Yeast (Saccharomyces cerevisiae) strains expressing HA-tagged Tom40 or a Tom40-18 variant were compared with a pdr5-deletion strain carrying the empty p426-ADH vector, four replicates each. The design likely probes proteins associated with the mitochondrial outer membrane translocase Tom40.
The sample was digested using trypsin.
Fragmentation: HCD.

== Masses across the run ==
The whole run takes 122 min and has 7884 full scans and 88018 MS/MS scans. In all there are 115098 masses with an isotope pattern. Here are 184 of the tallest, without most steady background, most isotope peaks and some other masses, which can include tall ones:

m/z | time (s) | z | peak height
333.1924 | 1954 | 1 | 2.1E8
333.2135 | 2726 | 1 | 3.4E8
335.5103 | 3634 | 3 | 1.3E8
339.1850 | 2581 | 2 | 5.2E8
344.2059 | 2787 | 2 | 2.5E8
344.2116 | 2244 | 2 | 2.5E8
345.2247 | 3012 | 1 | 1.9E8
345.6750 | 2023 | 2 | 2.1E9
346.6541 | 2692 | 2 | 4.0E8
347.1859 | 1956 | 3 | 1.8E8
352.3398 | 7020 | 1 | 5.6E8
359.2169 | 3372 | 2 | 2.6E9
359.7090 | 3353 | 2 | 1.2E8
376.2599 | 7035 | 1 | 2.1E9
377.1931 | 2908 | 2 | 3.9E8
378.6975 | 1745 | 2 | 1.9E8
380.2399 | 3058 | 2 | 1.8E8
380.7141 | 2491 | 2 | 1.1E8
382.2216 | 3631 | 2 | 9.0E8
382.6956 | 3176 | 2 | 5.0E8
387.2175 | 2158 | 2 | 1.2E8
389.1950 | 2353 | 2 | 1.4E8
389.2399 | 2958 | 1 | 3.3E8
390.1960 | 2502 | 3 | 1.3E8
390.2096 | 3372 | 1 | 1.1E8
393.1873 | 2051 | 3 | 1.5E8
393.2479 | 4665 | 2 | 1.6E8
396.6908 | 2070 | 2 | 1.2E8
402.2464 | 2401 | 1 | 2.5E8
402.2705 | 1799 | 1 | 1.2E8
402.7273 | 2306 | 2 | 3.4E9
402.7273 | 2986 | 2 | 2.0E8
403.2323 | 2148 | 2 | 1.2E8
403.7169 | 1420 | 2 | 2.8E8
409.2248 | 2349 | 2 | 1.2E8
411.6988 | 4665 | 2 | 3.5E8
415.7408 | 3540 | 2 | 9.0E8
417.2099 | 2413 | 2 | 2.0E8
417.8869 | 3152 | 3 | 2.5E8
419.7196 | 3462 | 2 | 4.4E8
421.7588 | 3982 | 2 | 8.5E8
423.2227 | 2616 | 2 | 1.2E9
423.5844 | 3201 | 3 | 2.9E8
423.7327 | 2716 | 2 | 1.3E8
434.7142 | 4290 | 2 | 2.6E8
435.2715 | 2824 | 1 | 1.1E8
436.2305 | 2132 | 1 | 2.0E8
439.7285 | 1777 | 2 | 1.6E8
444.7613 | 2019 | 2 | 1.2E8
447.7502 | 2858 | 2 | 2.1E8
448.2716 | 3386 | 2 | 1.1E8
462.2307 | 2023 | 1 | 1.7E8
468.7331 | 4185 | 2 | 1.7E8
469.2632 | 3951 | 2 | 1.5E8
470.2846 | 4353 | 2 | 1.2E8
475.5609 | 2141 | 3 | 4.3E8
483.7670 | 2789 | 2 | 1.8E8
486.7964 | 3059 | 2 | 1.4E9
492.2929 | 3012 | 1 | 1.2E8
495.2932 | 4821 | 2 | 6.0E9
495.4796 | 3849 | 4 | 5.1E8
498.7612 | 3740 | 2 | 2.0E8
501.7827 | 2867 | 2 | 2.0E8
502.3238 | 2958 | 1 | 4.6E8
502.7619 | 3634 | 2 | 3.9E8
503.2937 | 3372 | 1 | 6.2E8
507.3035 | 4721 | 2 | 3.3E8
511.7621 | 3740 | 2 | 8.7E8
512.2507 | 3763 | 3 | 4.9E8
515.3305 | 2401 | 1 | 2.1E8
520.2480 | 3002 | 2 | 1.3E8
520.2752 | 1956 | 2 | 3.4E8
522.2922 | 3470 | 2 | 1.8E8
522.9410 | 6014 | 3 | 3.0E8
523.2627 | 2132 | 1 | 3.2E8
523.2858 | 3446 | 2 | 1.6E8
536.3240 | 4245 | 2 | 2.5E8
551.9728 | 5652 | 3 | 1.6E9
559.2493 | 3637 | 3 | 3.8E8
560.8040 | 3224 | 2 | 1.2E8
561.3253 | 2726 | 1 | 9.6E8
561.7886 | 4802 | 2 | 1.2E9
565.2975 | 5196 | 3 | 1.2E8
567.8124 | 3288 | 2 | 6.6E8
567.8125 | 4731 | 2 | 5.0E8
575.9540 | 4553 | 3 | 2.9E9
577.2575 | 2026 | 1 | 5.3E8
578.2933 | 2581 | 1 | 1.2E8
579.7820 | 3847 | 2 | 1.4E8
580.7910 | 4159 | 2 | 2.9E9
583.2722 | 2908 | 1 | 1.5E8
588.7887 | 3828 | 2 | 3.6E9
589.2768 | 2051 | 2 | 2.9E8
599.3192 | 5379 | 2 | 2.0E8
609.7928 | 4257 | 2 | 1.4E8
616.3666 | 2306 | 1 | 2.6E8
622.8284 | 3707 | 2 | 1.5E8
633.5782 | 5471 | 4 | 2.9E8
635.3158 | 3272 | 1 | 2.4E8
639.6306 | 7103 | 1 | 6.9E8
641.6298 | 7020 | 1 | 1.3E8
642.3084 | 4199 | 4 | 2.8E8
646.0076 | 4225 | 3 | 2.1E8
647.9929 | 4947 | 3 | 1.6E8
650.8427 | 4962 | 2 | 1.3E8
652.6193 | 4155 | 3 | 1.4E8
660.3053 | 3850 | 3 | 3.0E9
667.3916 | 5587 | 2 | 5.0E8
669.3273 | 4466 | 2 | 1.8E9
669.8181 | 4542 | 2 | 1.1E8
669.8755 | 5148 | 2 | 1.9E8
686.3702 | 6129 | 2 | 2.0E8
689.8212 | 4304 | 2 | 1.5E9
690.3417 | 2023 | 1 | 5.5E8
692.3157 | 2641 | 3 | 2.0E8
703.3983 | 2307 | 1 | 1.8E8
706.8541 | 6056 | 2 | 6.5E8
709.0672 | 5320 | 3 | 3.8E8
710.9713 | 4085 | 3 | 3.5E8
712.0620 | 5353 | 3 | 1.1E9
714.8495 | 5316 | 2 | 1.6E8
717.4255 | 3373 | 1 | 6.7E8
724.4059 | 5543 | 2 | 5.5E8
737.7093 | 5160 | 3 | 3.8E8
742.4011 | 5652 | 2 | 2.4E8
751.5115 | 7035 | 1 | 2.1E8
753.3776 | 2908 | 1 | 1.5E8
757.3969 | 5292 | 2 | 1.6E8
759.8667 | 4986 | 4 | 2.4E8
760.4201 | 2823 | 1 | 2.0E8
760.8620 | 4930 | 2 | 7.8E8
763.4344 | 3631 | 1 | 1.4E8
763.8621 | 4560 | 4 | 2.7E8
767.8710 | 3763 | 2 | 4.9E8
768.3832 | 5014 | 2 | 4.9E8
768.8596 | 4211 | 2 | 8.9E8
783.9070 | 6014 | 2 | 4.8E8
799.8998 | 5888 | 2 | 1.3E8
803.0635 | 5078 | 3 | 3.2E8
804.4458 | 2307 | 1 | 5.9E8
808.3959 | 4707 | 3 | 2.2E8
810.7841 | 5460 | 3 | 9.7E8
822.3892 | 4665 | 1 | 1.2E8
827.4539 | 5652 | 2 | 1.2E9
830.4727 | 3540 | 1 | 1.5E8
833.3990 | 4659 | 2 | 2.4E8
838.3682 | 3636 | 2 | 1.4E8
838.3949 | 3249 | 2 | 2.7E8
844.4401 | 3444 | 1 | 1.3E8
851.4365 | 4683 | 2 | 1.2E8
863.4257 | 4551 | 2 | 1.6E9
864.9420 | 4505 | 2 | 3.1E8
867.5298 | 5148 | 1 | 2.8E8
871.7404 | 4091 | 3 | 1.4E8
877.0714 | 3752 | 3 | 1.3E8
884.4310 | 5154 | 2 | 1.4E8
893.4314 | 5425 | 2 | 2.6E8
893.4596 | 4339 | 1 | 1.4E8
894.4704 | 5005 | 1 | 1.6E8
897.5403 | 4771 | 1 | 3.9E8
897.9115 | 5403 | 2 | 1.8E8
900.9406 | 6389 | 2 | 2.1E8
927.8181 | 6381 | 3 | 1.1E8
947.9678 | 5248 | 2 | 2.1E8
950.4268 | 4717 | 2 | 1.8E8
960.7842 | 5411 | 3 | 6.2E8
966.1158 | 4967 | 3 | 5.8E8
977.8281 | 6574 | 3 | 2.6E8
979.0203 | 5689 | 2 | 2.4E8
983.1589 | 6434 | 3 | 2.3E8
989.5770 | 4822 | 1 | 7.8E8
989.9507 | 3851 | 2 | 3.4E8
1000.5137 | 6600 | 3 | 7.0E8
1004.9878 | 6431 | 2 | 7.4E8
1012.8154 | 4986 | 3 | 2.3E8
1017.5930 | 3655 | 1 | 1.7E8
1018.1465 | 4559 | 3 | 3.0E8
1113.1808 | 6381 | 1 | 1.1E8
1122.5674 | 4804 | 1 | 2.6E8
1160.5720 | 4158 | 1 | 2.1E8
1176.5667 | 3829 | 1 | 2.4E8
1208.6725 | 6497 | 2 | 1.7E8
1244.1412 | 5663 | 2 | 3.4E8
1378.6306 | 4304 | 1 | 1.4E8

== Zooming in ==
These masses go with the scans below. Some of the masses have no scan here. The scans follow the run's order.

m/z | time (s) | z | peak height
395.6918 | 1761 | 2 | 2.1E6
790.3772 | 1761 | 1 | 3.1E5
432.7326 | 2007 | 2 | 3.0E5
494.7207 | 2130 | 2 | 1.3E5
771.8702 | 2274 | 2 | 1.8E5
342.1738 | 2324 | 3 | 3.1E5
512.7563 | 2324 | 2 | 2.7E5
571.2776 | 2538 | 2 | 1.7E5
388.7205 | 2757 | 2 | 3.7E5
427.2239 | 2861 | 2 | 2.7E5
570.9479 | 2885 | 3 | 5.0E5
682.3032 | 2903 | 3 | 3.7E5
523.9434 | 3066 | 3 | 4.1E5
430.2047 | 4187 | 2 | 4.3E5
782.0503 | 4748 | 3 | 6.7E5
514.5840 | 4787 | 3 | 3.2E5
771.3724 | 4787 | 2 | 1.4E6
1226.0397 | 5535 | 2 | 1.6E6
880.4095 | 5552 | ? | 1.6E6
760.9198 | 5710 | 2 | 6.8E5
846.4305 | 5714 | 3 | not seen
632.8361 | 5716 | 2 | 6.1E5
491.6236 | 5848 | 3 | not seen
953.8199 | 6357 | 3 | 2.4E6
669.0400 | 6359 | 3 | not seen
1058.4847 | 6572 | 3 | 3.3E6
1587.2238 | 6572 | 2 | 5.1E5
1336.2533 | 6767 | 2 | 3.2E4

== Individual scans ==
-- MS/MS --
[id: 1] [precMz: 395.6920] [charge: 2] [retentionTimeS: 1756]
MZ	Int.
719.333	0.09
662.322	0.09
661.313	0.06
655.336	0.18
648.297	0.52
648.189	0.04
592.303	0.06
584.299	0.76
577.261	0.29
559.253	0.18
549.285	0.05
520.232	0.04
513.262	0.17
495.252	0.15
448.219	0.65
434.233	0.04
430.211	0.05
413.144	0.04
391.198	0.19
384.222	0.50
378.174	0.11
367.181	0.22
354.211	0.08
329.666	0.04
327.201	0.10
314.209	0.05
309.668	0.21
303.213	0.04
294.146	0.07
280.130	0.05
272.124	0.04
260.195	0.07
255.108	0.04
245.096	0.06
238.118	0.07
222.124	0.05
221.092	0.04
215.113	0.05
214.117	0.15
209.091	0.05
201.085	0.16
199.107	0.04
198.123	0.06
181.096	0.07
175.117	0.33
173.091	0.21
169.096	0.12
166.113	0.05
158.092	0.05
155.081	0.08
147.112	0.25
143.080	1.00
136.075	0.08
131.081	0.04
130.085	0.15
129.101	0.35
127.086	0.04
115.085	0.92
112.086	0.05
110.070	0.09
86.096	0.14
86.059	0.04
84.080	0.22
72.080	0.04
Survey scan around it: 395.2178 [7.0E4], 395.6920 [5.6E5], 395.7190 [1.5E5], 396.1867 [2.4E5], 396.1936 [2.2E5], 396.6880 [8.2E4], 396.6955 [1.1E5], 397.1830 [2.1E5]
Ranked matches:
1. AAAEGPM(+15.99)K: very strong, 99%
Assigned peaks:
y(1)+	147.112
y(2)+	294.146
y(3)+	391.198
y(4)+	448.219
y(5)+	577.261
y(6)+	648.297
y(7)+	719.333
b(2)+	143.080
b(3)+	214.117
y(1)-H2O+	129.101
y(1)-NH3+	130.085
y(3)-CH4SO+	327.201
y(4)-CH4SO+	384.222
y(4)-H2O+	430.211
y(5)-CH4SO+	513.262
y(5)-H2O+	559.253
y(5)-H2O++	280.130
y(6)-CH4SO+	584.299
y(7)-CH4SO+	655.336
a(2)+	115.085
int(GP-CO)	127.086
int(GP)	155.081
int(AE-CO)	173.091
int(AE)	201.085
int(PM(+15.99))	245.096
int(AAE)	272.124
imm. K-NH3	84.080

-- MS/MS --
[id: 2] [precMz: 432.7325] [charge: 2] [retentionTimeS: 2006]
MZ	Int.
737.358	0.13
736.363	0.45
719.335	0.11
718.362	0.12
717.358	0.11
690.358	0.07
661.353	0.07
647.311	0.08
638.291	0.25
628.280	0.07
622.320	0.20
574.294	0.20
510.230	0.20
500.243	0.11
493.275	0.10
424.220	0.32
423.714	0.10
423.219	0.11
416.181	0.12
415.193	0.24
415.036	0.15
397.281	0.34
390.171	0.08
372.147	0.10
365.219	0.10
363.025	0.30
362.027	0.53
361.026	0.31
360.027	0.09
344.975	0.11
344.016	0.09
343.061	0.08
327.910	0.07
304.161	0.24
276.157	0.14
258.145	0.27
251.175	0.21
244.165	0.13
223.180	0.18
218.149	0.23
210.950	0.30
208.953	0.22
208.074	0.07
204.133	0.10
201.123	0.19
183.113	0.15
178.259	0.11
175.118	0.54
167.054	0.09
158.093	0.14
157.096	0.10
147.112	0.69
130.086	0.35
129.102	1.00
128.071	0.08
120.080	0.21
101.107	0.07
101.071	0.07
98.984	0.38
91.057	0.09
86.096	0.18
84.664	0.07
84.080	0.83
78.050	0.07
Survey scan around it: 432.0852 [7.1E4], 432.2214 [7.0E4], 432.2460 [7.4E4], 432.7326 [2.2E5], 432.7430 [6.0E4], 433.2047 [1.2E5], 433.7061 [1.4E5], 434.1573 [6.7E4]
Ranked matches:
1. KNEQFAK: very strong, 99%
Assigned peaks:
y(1)+	147.112
y(2)+	218.149
y(3)+	365.219
y(4)+	493.275
y(5)+	622.320
y(6)+	736.363
b(4)+	500.243
b(5)+	647.311
b(6)+	718.362
y(1)-H2O+	129.102
y(1)-NH3+	130.086
y(2)-NH3+	201.123
y(6)-NH3+	719.335
a(1)+	101.107
a(6)+	690.358
parent-NH3++	424.220
int(NEQ)	372.147
imm. K-NH3	84.080
imm. Q	101.071
imm. F	120.080

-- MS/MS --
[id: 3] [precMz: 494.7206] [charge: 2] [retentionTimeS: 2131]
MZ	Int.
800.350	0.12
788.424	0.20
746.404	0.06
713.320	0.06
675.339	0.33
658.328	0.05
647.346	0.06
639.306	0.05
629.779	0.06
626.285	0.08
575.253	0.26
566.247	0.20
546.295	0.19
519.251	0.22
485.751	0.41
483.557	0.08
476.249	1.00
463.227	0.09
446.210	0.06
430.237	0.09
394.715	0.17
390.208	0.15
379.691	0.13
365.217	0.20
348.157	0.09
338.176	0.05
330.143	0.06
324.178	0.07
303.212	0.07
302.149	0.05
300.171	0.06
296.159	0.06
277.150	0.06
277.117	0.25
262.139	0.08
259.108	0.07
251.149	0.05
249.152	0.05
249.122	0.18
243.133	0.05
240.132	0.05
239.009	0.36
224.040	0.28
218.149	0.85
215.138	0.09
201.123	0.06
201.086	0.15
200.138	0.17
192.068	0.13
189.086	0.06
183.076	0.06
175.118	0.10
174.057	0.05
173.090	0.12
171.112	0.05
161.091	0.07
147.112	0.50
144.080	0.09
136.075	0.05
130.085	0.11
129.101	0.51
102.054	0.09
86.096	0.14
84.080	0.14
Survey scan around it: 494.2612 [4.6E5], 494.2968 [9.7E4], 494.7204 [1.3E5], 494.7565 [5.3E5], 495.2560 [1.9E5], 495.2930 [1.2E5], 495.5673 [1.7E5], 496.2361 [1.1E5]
Ranked matches:
1. STSSYSSGGR: strong, 90%
Assigned peaks:
y(1)+	175.118
y(5)+	463.227
y(6)+	626.285
y(7)+	713.320
y(8)+	800.350
b(2)+	189.086
y(7)-H2O++	348.157
a(2)+	161.091
imm. Y	136.075

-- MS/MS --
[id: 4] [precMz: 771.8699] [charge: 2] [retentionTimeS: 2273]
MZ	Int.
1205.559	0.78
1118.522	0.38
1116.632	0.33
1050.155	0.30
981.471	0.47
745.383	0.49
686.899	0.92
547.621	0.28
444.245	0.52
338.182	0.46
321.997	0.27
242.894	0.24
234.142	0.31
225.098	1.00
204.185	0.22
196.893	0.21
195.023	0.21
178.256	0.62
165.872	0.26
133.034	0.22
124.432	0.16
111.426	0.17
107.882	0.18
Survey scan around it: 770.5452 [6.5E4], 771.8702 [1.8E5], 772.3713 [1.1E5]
Ranked matches:
1. SHISHGSAC[+71.0371]ASVTSK: strong, 90%
Assigned peaks:
y(2)+	234.142
y(10)+	981.471
y(11)+	1118.522
y(12)+	1205.559
b(2)+	225.098
b(3)+	338.182

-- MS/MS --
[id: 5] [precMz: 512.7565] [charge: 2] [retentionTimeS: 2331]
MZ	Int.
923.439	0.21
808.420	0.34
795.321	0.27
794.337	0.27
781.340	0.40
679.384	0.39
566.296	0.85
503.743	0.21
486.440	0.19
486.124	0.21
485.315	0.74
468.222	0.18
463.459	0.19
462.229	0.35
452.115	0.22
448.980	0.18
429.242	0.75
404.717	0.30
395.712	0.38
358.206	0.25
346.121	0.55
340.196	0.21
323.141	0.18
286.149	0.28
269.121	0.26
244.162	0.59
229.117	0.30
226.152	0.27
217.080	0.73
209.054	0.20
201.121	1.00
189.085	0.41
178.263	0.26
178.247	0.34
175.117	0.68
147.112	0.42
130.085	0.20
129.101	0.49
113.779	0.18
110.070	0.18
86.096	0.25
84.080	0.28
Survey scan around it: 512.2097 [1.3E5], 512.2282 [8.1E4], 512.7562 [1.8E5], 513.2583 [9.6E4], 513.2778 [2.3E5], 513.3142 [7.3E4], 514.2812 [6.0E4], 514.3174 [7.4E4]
Ranked matches:
1. TDELHANPK: very strong, 99%
Assigned peaks:
y(1)+	147.112
y(2)+	244.162
y(3)+	358.206
y(4)+	429.242
y(5)+	566.296
y(6)+	679.384
y(6)++	340.196
y(7)+	808.420
y(7)++	404.717
y(8)+	923.439
y(8)++	462.229
b(2)+	217.080
b(3)+	346.121
b(7)+	781.340
y(1)-H2O+	129.101
y(1)-NH3+	130.085
y(2)-H2O+	226.152
y(7)-H2O++	395.712
a(2)+	189.085
parent-H2O++	503.743
int(HAN)	323.141
imm. K-NH3	84.080
imm. L/I	86.096
imm. H	110.070

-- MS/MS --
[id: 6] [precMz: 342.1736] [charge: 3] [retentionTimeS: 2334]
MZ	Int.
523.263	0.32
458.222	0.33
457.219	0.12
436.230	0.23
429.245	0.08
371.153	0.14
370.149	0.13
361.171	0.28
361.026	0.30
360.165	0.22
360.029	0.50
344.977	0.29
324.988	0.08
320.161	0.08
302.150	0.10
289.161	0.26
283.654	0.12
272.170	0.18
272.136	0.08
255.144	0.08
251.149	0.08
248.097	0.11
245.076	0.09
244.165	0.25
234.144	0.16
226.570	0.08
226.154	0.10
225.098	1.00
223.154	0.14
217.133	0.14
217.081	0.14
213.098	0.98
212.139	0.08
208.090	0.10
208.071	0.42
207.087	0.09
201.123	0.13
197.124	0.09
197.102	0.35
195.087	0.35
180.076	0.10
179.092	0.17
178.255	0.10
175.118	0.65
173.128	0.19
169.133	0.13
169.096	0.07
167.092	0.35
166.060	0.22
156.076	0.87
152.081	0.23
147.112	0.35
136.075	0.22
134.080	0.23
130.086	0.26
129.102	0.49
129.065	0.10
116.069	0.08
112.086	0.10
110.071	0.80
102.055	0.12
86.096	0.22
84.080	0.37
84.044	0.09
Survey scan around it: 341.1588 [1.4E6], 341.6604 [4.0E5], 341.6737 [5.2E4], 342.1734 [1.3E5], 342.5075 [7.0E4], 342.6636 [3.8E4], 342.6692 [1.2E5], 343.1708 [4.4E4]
The same neutral mass as scan 5, in a different charge state and at about the same time. Recurring here: that scan's b(2)+, y(1)+, y(2)+ and y(4)+.
Ranked matches:
1. TDELHANPK: strong, 90%
Assigned peaks:
y(1)+	147.112
y(2)+	244.165
y(4)+	429.245
y(5)++	283.654
b(2)+	217.081
y(1)-H2O+	129.102
y(1)-NH3+	130.086
y(2)-H2O+	226.154
imm. E-H2O	84.044
imm. K-NH3	84.080
imm. L/I	86.096
imm. E	102.055
imm. H	110.071

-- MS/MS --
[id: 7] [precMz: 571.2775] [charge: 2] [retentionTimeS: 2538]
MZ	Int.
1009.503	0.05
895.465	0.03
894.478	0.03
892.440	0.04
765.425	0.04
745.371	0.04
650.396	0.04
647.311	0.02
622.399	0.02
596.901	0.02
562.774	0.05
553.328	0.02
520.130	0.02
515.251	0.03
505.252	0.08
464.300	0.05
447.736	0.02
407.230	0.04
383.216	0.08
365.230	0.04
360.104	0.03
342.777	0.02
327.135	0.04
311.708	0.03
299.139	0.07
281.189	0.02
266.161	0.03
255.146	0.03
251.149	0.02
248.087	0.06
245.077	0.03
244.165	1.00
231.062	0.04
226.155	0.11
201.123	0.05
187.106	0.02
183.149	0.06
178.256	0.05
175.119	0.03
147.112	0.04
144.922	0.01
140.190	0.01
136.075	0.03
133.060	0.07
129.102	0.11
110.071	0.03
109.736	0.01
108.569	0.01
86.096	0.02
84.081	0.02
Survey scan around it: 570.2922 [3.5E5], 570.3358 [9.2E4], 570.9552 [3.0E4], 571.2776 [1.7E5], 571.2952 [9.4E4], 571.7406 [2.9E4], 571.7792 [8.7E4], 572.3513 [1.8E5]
Ranked matches:
1. HKVVSVDEDN: very strong, 99%
Assigned peaks:
y(1)+	133.060
y(2)+	248.087
b(2)+	266.161
b(3)+	365.230
b(4)+	464.300
b(6)+	650.396
b(7)+	765.425
b(7)++	383.216
b(8)+	894.478
b(8)++	447.736
b(9)+	1009.503
b(9)++	505.252
y(2)-NH3+	231.062
y(3)-NH3+	360.104
a(6)+	622.399
parent-NH3++	562.774
imm. K-NH3	84.081
imm. H	110.071

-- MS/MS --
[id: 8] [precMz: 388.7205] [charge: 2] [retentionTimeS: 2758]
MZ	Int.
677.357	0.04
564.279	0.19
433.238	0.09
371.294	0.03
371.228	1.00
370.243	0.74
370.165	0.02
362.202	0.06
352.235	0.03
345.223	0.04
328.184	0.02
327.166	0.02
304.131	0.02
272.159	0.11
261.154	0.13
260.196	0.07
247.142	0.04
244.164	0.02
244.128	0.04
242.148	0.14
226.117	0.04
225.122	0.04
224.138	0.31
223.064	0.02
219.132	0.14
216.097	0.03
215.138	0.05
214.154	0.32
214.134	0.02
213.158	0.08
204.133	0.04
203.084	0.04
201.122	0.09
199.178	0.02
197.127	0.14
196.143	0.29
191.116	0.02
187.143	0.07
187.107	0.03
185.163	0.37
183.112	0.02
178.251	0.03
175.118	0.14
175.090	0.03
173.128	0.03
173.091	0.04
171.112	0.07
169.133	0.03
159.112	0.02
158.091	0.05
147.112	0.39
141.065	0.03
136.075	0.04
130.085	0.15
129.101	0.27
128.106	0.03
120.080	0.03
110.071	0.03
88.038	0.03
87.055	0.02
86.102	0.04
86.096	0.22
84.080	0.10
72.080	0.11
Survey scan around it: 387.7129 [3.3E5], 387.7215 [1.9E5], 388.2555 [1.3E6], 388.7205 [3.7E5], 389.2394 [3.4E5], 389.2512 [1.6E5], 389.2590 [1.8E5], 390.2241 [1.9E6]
Ranked matches:
1. VIMATNK: very strong, 99%
Assigned peaks:
y(1)+	147.112
y(2)+	261.154
y(3)+	362.202
y(4)+	433.238
y(5)+	564.279
y(6)+	677.357
b(2)+	213.158
y(1)-H2O+	129.101
y(1)-NH3+	130.085
y(2)-NH3+	244.128
a(2)+	185.163
int(MAT)	304.131
imm. V	72.080
imm. K-NH3	84.080
imm. L/I	86.096
imm. N	87.055

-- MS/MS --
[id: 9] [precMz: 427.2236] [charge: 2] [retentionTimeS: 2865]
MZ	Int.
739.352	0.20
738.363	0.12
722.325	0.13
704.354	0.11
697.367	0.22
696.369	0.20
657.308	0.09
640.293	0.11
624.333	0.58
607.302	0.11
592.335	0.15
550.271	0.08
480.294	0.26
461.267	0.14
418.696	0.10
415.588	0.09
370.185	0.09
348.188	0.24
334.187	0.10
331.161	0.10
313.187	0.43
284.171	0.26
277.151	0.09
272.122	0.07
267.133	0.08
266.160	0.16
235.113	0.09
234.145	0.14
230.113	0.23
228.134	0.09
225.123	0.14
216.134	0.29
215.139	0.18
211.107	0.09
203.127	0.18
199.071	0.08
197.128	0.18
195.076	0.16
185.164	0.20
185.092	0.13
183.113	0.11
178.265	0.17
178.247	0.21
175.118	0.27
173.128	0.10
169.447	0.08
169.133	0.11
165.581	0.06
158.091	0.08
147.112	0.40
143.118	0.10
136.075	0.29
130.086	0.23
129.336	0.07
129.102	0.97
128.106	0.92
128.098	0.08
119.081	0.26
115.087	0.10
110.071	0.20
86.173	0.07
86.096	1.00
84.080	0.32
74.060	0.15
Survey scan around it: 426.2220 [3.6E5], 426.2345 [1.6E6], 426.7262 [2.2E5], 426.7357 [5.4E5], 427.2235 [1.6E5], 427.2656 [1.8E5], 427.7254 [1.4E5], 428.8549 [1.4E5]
Ranked matches:
1. TQYLNSK: very strong, 98%
Assigned peaks:
y(1)+	147.112
y(2)+	234.145
y(3)+	348.188
y(4)+	461.267
y(5)+	624.333
b(2)+	230.113
y(1)-H2O+	129.102
y(1)-NH3+	130.086
y(2)-H2O+	216.134
y(3)-NH3+	331.161
y(5)-NH3+	607.302
a(1)+	74.060
imm. K-NH3	84.080
imm. L/I	86.096
imm. Y	136.075

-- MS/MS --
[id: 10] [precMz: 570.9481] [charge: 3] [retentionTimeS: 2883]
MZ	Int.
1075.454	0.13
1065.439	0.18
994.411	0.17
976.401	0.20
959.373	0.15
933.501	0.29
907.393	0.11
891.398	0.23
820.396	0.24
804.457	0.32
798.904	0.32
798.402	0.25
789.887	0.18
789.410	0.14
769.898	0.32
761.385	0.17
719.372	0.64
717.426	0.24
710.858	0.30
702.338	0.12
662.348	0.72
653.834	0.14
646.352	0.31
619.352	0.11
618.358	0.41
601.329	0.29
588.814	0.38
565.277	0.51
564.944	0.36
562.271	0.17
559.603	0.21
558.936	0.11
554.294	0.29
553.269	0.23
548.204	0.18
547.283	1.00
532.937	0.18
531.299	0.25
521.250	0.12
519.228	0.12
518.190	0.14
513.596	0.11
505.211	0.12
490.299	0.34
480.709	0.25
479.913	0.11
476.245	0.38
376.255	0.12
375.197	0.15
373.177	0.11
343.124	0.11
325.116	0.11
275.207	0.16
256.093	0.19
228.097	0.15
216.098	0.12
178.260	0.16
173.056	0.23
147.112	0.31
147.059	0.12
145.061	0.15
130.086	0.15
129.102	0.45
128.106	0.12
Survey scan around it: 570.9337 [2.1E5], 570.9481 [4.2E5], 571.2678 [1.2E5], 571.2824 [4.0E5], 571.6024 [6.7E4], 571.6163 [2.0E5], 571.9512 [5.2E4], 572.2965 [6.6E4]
Ranked matches:
1. N(+0.98)GTNFDKESVQNTKK: very strong, 98%
Assigned peaks:
y(1)+	147.112
y(2)+	275.207
y(3)+	376.255
y(4)+	490.299
y(5)+	618.358
y(6)+	717.426
y(7)+	804.457
y(8)+	933.501
y(9)++	531.299
y(10)++	588.814
y(11)++	662.348
y(12)++	719.372
y(12)+++	479.913
y(13)++	769.898
y(13)+++	513.596
y(14)++	798.402
b(2)+	173.056
b(9)+	994.411
y(1)-H2O+	129.102
y(1)-NH3+	130.086
y(5)-NH3+	601.329
y(11)-NH3++	653.834
y(12)-NH3++	710.858
y(13)-NH3++	761.385
y(14)-NH3++	789.887
b(3)-H2O+	256.093
b(5)-NH3+	518.190
b(9)-H2O+	976.401
a(2)+	145.061
parent-H2O+++	564.944
parent-NH3+++	565.277
int(TN)	216.098
y(14)++ M+1	798.904

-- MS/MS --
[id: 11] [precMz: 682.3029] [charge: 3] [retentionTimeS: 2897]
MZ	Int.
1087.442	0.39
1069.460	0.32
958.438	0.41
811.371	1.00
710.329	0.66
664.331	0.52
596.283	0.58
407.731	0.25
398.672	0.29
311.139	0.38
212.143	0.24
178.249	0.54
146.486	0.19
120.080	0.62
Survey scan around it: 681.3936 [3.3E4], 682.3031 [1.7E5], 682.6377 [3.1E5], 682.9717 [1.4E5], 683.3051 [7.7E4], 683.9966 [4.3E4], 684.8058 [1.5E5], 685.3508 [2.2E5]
Ranked matches:
1. EAQQEKEDEFTNSSSSTK: weak, 60%
Assigned peaks:
y(6)+	596.283
y(7)+	710.329
y(8)+	811.371
y(9)+	958.438
b(9)+	1087.442
y(10)-H2O+	1069.460
imm. F	120.080

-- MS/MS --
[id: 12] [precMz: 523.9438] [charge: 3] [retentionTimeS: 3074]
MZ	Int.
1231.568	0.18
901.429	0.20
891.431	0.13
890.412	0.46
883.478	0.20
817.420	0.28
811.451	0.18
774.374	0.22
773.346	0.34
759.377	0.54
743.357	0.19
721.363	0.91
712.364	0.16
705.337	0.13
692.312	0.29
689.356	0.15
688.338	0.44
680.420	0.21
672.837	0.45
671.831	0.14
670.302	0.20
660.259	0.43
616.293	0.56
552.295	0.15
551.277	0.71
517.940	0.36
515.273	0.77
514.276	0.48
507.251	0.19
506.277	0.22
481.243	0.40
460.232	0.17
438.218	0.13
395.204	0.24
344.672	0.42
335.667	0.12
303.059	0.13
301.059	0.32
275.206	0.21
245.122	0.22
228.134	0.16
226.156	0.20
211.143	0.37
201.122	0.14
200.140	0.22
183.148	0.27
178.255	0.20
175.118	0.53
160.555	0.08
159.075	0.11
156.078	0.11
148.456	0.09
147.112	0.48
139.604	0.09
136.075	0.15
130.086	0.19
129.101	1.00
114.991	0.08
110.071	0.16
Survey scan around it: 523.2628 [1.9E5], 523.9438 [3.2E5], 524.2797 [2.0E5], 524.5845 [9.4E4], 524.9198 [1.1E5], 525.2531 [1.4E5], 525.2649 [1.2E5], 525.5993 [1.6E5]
Ranked matches:
1. KPIGGNIMAHSSTTR: very strong, 99%
Assigned peaks:
y(1)+	175.118
y(5)+	551.277
y(6)+	688.338
y(6)++	344.672
y(7)+	759.377
y(8)+	890.412
y(12)+	1231.568
y(12)++	616.293
y(13)++	672.837
y(14)++	721.363
y(14)+++	481.243
b(2)+	226.156
b(7)+	680.420
b(8)+	811.451
y(6)-H2O++	335.667
y(14)-H2O++	712.364
b(14)-H2O++	689.356
parent-H2O+++	517.940
int(PI-CO)	183.148
int(NI-CO)	200.140
int(PI)	211.143
int(NI)	228.134
imm. H	110.071

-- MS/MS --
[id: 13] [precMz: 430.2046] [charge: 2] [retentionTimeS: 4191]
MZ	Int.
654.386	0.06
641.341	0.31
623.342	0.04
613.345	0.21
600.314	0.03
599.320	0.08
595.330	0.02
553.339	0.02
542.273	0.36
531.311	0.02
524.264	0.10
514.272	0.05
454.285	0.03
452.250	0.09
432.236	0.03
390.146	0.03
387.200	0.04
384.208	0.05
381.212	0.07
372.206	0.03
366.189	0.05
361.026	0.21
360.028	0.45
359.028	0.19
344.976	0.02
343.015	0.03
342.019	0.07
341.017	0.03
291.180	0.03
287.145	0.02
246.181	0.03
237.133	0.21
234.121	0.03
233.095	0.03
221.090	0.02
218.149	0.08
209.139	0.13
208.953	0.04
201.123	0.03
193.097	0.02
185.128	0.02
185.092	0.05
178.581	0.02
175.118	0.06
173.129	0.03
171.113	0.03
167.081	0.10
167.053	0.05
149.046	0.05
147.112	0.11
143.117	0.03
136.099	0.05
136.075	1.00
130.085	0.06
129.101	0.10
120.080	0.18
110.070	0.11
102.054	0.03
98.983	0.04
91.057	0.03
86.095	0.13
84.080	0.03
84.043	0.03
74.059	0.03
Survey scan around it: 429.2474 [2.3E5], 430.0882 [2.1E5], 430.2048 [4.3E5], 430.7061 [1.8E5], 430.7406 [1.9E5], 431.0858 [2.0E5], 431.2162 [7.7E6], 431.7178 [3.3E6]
Ranked matches:
1. EMFAYAK: very strong, 98%
Assigned peaks:
y(1)+	147.112
y(2)+	218.149
y(3)+	381.212
y(4)+	452.250
y(5)+	599.320
y(1)-H2O+	129.101
y(1)-NH3+	130.085
y(2)-NH3+	201.123
b(3)-H2O+	390.146
a(1)+	102.054
a(2)+	233.095
imm. E-H2O	84.043
imm. K-NH3	84.080
imm. F	120.080
imm. Y	136.075

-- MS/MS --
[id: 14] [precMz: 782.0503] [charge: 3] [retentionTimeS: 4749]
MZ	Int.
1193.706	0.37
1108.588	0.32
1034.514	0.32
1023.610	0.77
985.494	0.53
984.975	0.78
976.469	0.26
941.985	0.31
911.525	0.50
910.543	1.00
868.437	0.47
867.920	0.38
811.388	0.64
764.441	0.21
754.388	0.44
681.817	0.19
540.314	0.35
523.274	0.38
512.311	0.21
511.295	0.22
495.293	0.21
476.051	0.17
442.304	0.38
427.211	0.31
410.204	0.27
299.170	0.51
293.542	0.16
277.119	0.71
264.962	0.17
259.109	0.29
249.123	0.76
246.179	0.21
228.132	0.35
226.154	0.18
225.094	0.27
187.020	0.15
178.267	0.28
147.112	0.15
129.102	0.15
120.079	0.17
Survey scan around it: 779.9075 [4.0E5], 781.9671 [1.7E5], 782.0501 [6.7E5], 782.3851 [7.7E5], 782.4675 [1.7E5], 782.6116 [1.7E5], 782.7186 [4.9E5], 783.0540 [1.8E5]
Ranked matches:
1. EFVSFLN(+0.98)SSHSPYHTVHNIK: moderate, 80%
Assigned peaks:
y(1)+	147.112
y(4)+	511.295
y(9)+	1108.588
y(14)++	811.388
y(15)++	867.920
y(17)++	984.975
y(18)++	1034.514
b(2)+	277.119
y(1)-H2O+	129.102
y(17)-NH3++	976.469
b(2)-H2O+	259.109
a(2)+	249.123
imm. F	120.079

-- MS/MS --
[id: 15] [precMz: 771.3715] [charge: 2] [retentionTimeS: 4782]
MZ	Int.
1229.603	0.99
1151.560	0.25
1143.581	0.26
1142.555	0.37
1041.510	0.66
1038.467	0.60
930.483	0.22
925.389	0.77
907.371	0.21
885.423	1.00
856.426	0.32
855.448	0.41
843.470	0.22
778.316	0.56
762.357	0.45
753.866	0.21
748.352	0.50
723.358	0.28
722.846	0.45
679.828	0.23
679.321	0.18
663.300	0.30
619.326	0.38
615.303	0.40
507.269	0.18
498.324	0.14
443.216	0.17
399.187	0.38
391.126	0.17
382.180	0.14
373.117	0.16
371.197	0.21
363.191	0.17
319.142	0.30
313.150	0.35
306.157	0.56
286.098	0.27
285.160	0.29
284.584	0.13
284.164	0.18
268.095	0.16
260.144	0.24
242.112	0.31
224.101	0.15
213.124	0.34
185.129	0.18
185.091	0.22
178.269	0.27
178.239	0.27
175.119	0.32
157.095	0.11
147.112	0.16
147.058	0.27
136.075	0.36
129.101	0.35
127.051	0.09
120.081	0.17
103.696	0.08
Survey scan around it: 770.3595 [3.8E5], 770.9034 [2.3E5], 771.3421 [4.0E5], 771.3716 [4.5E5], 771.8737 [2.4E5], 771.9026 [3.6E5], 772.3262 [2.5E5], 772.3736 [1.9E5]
Ranked matches:
1. PSGASTGVHEALEMR: very strong, 99%
Assigned peaks:
y(1)+	175.119
y(2)+	306.157
y(5)+	619.326
y(6)+	748.352
y(7)+	885.423
y(7)++	443.216
y(9)+	1041.510
y(10)+	1142.555
y(11)+	1229.603
y(11)++	615.303
y(13)++	679.321
y(14)++	722.846
b(2)+	185.091
b(3)+	242.112
b(4)+	313.150
b(3)-H2O+	224.101
b(5)-H2O+	382.180
a(2)+	157.095
parent-H2O++	762.357
int(AL)	185.129
y(13)++ M+1	679.828

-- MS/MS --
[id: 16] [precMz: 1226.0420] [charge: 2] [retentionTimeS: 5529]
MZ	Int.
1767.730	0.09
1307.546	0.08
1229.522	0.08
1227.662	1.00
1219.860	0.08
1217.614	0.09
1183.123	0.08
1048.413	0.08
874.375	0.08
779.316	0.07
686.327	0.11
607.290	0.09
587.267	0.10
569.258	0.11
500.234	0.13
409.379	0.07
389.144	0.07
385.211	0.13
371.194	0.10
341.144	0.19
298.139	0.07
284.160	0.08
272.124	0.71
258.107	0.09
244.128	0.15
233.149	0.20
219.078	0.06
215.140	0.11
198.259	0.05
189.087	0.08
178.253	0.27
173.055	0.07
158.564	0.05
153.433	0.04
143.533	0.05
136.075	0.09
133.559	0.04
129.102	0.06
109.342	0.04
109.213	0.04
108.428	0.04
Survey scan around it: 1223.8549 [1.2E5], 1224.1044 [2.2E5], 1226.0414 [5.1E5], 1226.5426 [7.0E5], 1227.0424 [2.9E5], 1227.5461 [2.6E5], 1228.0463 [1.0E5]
Ranked matches:
1. DGVLDSVTDQDSKDSTYSMSSTL: strong, 90%
Assigned peaks:
y(2)+	233.149
b(2)+	173.055
b(3)+	272.124
b(4)+	385.211
b(5)+	500.234
b(6)+	587.267
b(7)+	686.327
y(2)-H2O+	215.140
y(16)-H2O++	874.375
b(6)-H2O+	569.258
a(3)+	244.128
imm. Y	136.075

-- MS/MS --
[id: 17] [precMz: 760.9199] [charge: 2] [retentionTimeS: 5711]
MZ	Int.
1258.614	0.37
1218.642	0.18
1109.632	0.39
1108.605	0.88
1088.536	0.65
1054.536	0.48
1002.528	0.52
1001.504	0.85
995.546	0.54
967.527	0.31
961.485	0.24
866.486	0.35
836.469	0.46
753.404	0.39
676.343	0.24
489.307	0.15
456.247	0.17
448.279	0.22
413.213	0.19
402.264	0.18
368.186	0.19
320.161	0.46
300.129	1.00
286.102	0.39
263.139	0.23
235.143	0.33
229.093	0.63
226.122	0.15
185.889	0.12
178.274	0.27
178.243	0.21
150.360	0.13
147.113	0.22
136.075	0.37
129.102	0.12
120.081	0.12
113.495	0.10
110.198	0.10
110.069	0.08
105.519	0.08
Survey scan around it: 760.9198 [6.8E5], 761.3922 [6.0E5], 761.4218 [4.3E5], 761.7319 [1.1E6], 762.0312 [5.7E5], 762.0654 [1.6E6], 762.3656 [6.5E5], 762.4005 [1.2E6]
Ranked matches:
1. NNALLEITYSGVVK: very strong, 99%
Assigned peaks:
y(1)+	147.113
y(4)+	402.264
y(5)+	489.307
y(7)+	753.404
y(8)+	866.486
y(9)+	995.546
y(10)+	1108.605
b(2)+	229.093
b(3)+	300.129
b(4)+	413.213
y(1)-H2O+	129.102
b(12)-NH3+	1258.614
imm. Y	136.075

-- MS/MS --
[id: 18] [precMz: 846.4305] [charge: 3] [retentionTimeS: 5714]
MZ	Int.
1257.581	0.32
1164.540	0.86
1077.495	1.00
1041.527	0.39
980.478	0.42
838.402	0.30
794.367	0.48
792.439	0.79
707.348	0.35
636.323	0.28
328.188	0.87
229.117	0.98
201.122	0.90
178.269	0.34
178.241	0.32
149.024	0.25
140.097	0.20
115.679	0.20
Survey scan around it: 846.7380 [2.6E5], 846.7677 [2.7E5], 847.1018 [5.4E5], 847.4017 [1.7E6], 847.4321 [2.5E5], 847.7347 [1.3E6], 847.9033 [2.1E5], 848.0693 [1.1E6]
Ranked matches:
1. DIVM[+15.9949]TQAPLSVSVTPGESASISC[+71.0371]R picked at isotope +2: strong, 90%
Assigned peaks:
y(5)+	636.323
y(6)+	707.348
y(7)+	794.367
y(10)+	1077.495
y(19)++	980.478
b(2)+	229.117
b(3)+	328.188
a(2)+	201.122

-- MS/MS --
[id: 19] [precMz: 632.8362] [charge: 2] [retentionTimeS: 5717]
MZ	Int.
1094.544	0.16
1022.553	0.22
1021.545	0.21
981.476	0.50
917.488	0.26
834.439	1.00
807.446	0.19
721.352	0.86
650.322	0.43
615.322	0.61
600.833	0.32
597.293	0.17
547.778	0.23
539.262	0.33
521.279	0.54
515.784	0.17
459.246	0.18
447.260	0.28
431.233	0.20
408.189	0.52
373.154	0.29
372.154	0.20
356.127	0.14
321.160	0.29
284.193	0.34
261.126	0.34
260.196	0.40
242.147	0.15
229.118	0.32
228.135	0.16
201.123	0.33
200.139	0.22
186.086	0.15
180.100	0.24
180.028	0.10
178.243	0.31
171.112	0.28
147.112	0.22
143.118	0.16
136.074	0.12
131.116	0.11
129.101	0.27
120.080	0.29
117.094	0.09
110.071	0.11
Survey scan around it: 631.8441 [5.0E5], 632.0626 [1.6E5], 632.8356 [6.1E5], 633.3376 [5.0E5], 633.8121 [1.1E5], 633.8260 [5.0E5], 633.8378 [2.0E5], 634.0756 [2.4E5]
Ranked matches:
1. GLLM[+15.9949]LAELSC[+71.0371]K: strong, 90%
Assigned peaks:
y(1)+	147.112
y(2)+	321.160
y(3)+	408.189
y(4)+	521.279
y(5)+	650.322
y(6)+	721.352
y(7)+	834.439
y(8)+	981.476
y(9)+	1094.544
y(9)++	547.778
b(2)+	171.112
b(3)+	284.193
b(4)+	431.233
y(1)-H2O+	129.101
y(9)-CH4SO++	515.784
y(9)-NH3++	539.262
a(2)+	143.118
parent-CH4SO++	600.833
int(LS)	201.123
int(LM[+15.9949])	261.126

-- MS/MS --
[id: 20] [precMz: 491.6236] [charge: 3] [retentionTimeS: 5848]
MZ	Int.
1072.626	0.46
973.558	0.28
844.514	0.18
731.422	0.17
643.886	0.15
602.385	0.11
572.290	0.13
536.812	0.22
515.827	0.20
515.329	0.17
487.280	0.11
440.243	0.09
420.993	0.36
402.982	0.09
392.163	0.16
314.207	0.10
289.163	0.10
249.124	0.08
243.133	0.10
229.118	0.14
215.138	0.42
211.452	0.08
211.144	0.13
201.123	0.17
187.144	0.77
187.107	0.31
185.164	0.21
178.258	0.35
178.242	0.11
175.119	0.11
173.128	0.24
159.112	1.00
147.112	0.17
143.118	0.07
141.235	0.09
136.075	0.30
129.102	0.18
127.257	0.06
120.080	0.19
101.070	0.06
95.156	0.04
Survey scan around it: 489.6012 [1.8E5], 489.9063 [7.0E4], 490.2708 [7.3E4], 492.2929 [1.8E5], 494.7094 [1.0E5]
Ranked matches:
1. SVTIVELEDVLKK: very strong, 99%
Assigned peaks:
y(1)+	147.112
y(5)+	602.385
y(6)+	731.422
y(7)+	844.514
y(8)+	973.558
y(8)++	487.280
y(9)+	1072.626
y(9)++	536.812
y(11)++	643.886
b(2)+	187.107
y(1)-H2O+	129.102
a(2)+	159.112
int(VTI)	314.207

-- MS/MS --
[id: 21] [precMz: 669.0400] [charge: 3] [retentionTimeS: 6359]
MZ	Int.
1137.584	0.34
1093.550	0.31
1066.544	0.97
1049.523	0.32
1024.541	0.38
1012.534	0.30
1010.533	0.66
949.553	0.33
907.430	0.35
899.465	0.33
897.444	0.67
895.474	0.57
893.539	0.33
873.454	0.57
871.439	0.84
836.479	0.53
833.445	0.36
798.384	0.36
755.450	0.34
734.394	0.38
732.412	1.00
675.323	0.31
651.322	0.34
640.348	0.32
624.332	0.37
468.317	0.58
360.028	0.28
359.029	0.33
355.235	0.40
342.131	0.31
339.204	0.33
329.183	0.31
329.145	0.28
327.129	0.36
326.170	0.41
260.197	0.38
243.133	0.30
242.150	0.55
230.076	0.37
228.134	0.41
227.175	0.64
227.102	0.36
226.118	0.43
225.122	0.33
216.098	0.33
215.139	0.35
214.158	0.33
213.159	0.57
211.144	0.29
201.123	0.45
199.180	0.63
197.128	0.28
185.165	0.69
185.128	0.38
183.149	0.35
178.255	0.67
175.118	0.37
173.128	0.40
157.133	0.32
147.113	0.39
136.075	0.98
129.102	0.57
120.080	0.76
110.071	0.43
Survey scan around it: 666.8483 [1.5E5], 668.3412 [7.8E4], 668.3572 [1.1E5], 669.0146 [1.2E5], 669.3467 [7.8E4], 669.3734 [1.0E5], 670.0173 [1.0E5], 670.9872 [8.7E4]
Ranked matches:
1. ILLQLC[+71.0371]LAGNYTLEEIK: strong, 90%
Assigned peaks:
y(1)+	147.113
y(2)+	260.197
y(6)+	732.412
y(7)+	895.474
y(9)+	1066.544
y(10)+	1137.584
b(2)+	227.175
b(4)+	468.317
b(6)+	755.450
y(1)-H2O+	129.102
y(9)-NH3+	1049.523
a(2)+	199.180
int(LAG)	242.150
int(LLQ)	355.235
imm. Y	136.075

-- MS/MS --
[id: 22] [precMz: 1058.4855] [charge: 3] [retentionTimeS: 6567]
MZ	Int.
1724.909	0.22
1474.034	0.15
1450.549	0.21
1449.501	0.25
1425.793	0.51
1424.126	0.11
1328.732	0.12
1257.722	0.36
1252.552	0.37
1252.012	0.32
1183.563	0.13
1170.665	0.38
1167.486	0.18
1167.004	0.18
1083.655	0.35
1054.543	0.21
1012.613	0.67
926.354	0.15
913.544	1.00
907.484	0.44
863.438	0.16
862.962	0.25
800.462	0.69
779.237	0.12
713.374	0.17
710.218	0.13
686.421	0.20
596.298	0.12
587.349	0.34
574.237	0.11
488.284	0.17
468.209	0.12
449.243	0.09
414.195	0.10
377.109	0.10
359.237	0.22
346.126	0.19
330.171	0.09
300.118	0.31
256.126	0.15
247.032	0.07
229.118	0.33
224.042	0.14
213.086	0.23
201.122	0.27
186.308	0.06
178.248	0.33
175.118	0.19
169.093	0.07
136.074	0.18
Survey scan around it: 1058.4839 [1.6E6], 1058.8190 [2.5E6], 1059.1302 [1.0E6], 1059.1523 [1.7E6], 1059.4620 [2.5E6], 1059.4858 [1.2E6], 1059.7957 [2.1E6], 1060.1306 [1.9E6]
Ranked matches:
1. SC[+71.0371]DM[+15.9949]GESFLDNYPDSPASSAVLNVVEALR: strong, 90%
Assigned peaks:
y(1)+	175.118
y(3)+	359.237
y(4)+	488.284
y(5)+	587.349
y(6)+	686.421
y(7)+	800.462
y(8)+	913.544
y(9)+	1012.613
y(10)+	1083.655
y(11)+	1170.665
y(12)+	1257.722
y(13)+	1328.732
y(14)+	1425.793
y(17)+	1724.909
y(17)++	862.962
b(3)+	377.109
b(6)+	710.218
b(12)+	1449.501
b(7)-H2O+	779.237
int(LD-CO)	201.122
int(PD)	213.086
int(LD)	229.118
int(SPA)	256.126
int(PDS)	300.118
int(PASSA)	414.195
int(PDSPA)	468.209
imm. Y	136.074

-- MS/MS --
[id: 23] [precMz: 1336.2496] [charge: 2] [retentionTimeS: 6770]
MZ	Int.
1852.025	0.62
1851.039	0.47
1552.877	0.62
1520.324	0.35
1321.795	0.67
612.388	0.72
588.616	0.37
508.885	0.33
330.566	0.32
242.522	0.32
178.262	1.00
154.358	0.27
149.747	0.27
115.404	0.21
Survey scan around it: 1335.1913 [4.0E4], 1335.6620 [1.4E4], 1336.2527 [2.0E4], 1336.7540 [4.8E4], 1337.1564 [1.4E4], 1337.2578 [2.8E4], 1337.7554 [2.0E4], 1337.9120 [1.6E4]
Ranked matches:
1. SLSSVTFVAEVTEPSLSLLVPILNR: weak, 60%
Assigned peaks:
y(5)+	612.388
y(12)+	1321.795
y(17)+	1851.039

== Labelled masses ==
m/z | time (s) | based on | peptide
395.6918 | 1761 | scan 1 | AAAEGPM(+15.99)K
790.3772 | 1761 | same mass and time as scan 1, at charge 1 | AAAEGPM(+15.99)K
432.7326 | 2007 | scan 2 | KNEQFAK
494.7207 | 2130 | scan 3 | STSSYSSGGR
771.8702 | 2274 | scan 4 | SHISHGSAC[+71.0371]ASVTSK
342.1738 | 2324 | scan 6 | TDELHANPK
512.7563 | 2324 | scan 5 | TDELHANPK
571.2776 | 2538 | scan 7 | HKVVSVDEDN
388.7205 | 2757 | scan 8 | VIMATNK
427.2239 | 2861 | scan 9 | TQYLNSK
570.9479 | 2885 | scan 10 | N(+0.98)GTNFDKESVQNTKK
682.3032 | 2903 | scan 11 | EAQQEKEDEFTNSSSSTK (uncertain)
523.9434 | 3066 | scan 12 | KPIGGNIMAHSSTTR
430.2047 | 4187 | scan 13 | EMFAYAK
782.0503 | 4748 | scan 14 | EFVSFLN(+0.98)SSHSPYHTVHNIK (uncertain)
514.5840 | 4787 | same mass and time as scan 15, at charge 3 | PSGASTGVHEALEMR
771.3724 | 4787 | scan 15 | PSGASTGVHEALEMR
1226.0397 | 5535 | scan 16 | DGVLDSVTDQDSKDSTYSMSSTL
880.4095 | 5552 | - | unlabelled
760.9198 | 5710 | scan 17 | NNALLEITYSGVVK
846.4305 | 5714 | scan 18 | DIVM[+15.9949]TQAPLSVSVTPGESASISC[+71.0371]R picked at isotope +2
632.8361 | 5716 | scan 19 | GLLM[+15.9949]LAELSC[+71.0371]K
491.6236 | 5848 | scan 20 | SVTIVELEDVLKK
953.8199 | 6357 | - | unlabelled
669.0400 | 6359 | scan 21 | ILLQLC[+71.0371]LAGNYTLEEIK
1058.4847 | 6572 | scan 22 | SC[+71.0371]DM[+15.9949]GESFLDNYPDSPASSAVLNVVEALR
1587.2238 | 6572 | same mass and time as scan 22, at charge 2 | SC[+71.0371]DM[+15.9949]GESFLDNYPDSPASSAVLNVVEALR
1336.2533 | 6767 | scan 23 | SLSSVTFVAEVTEPSLSLLVPILNR (uncertain)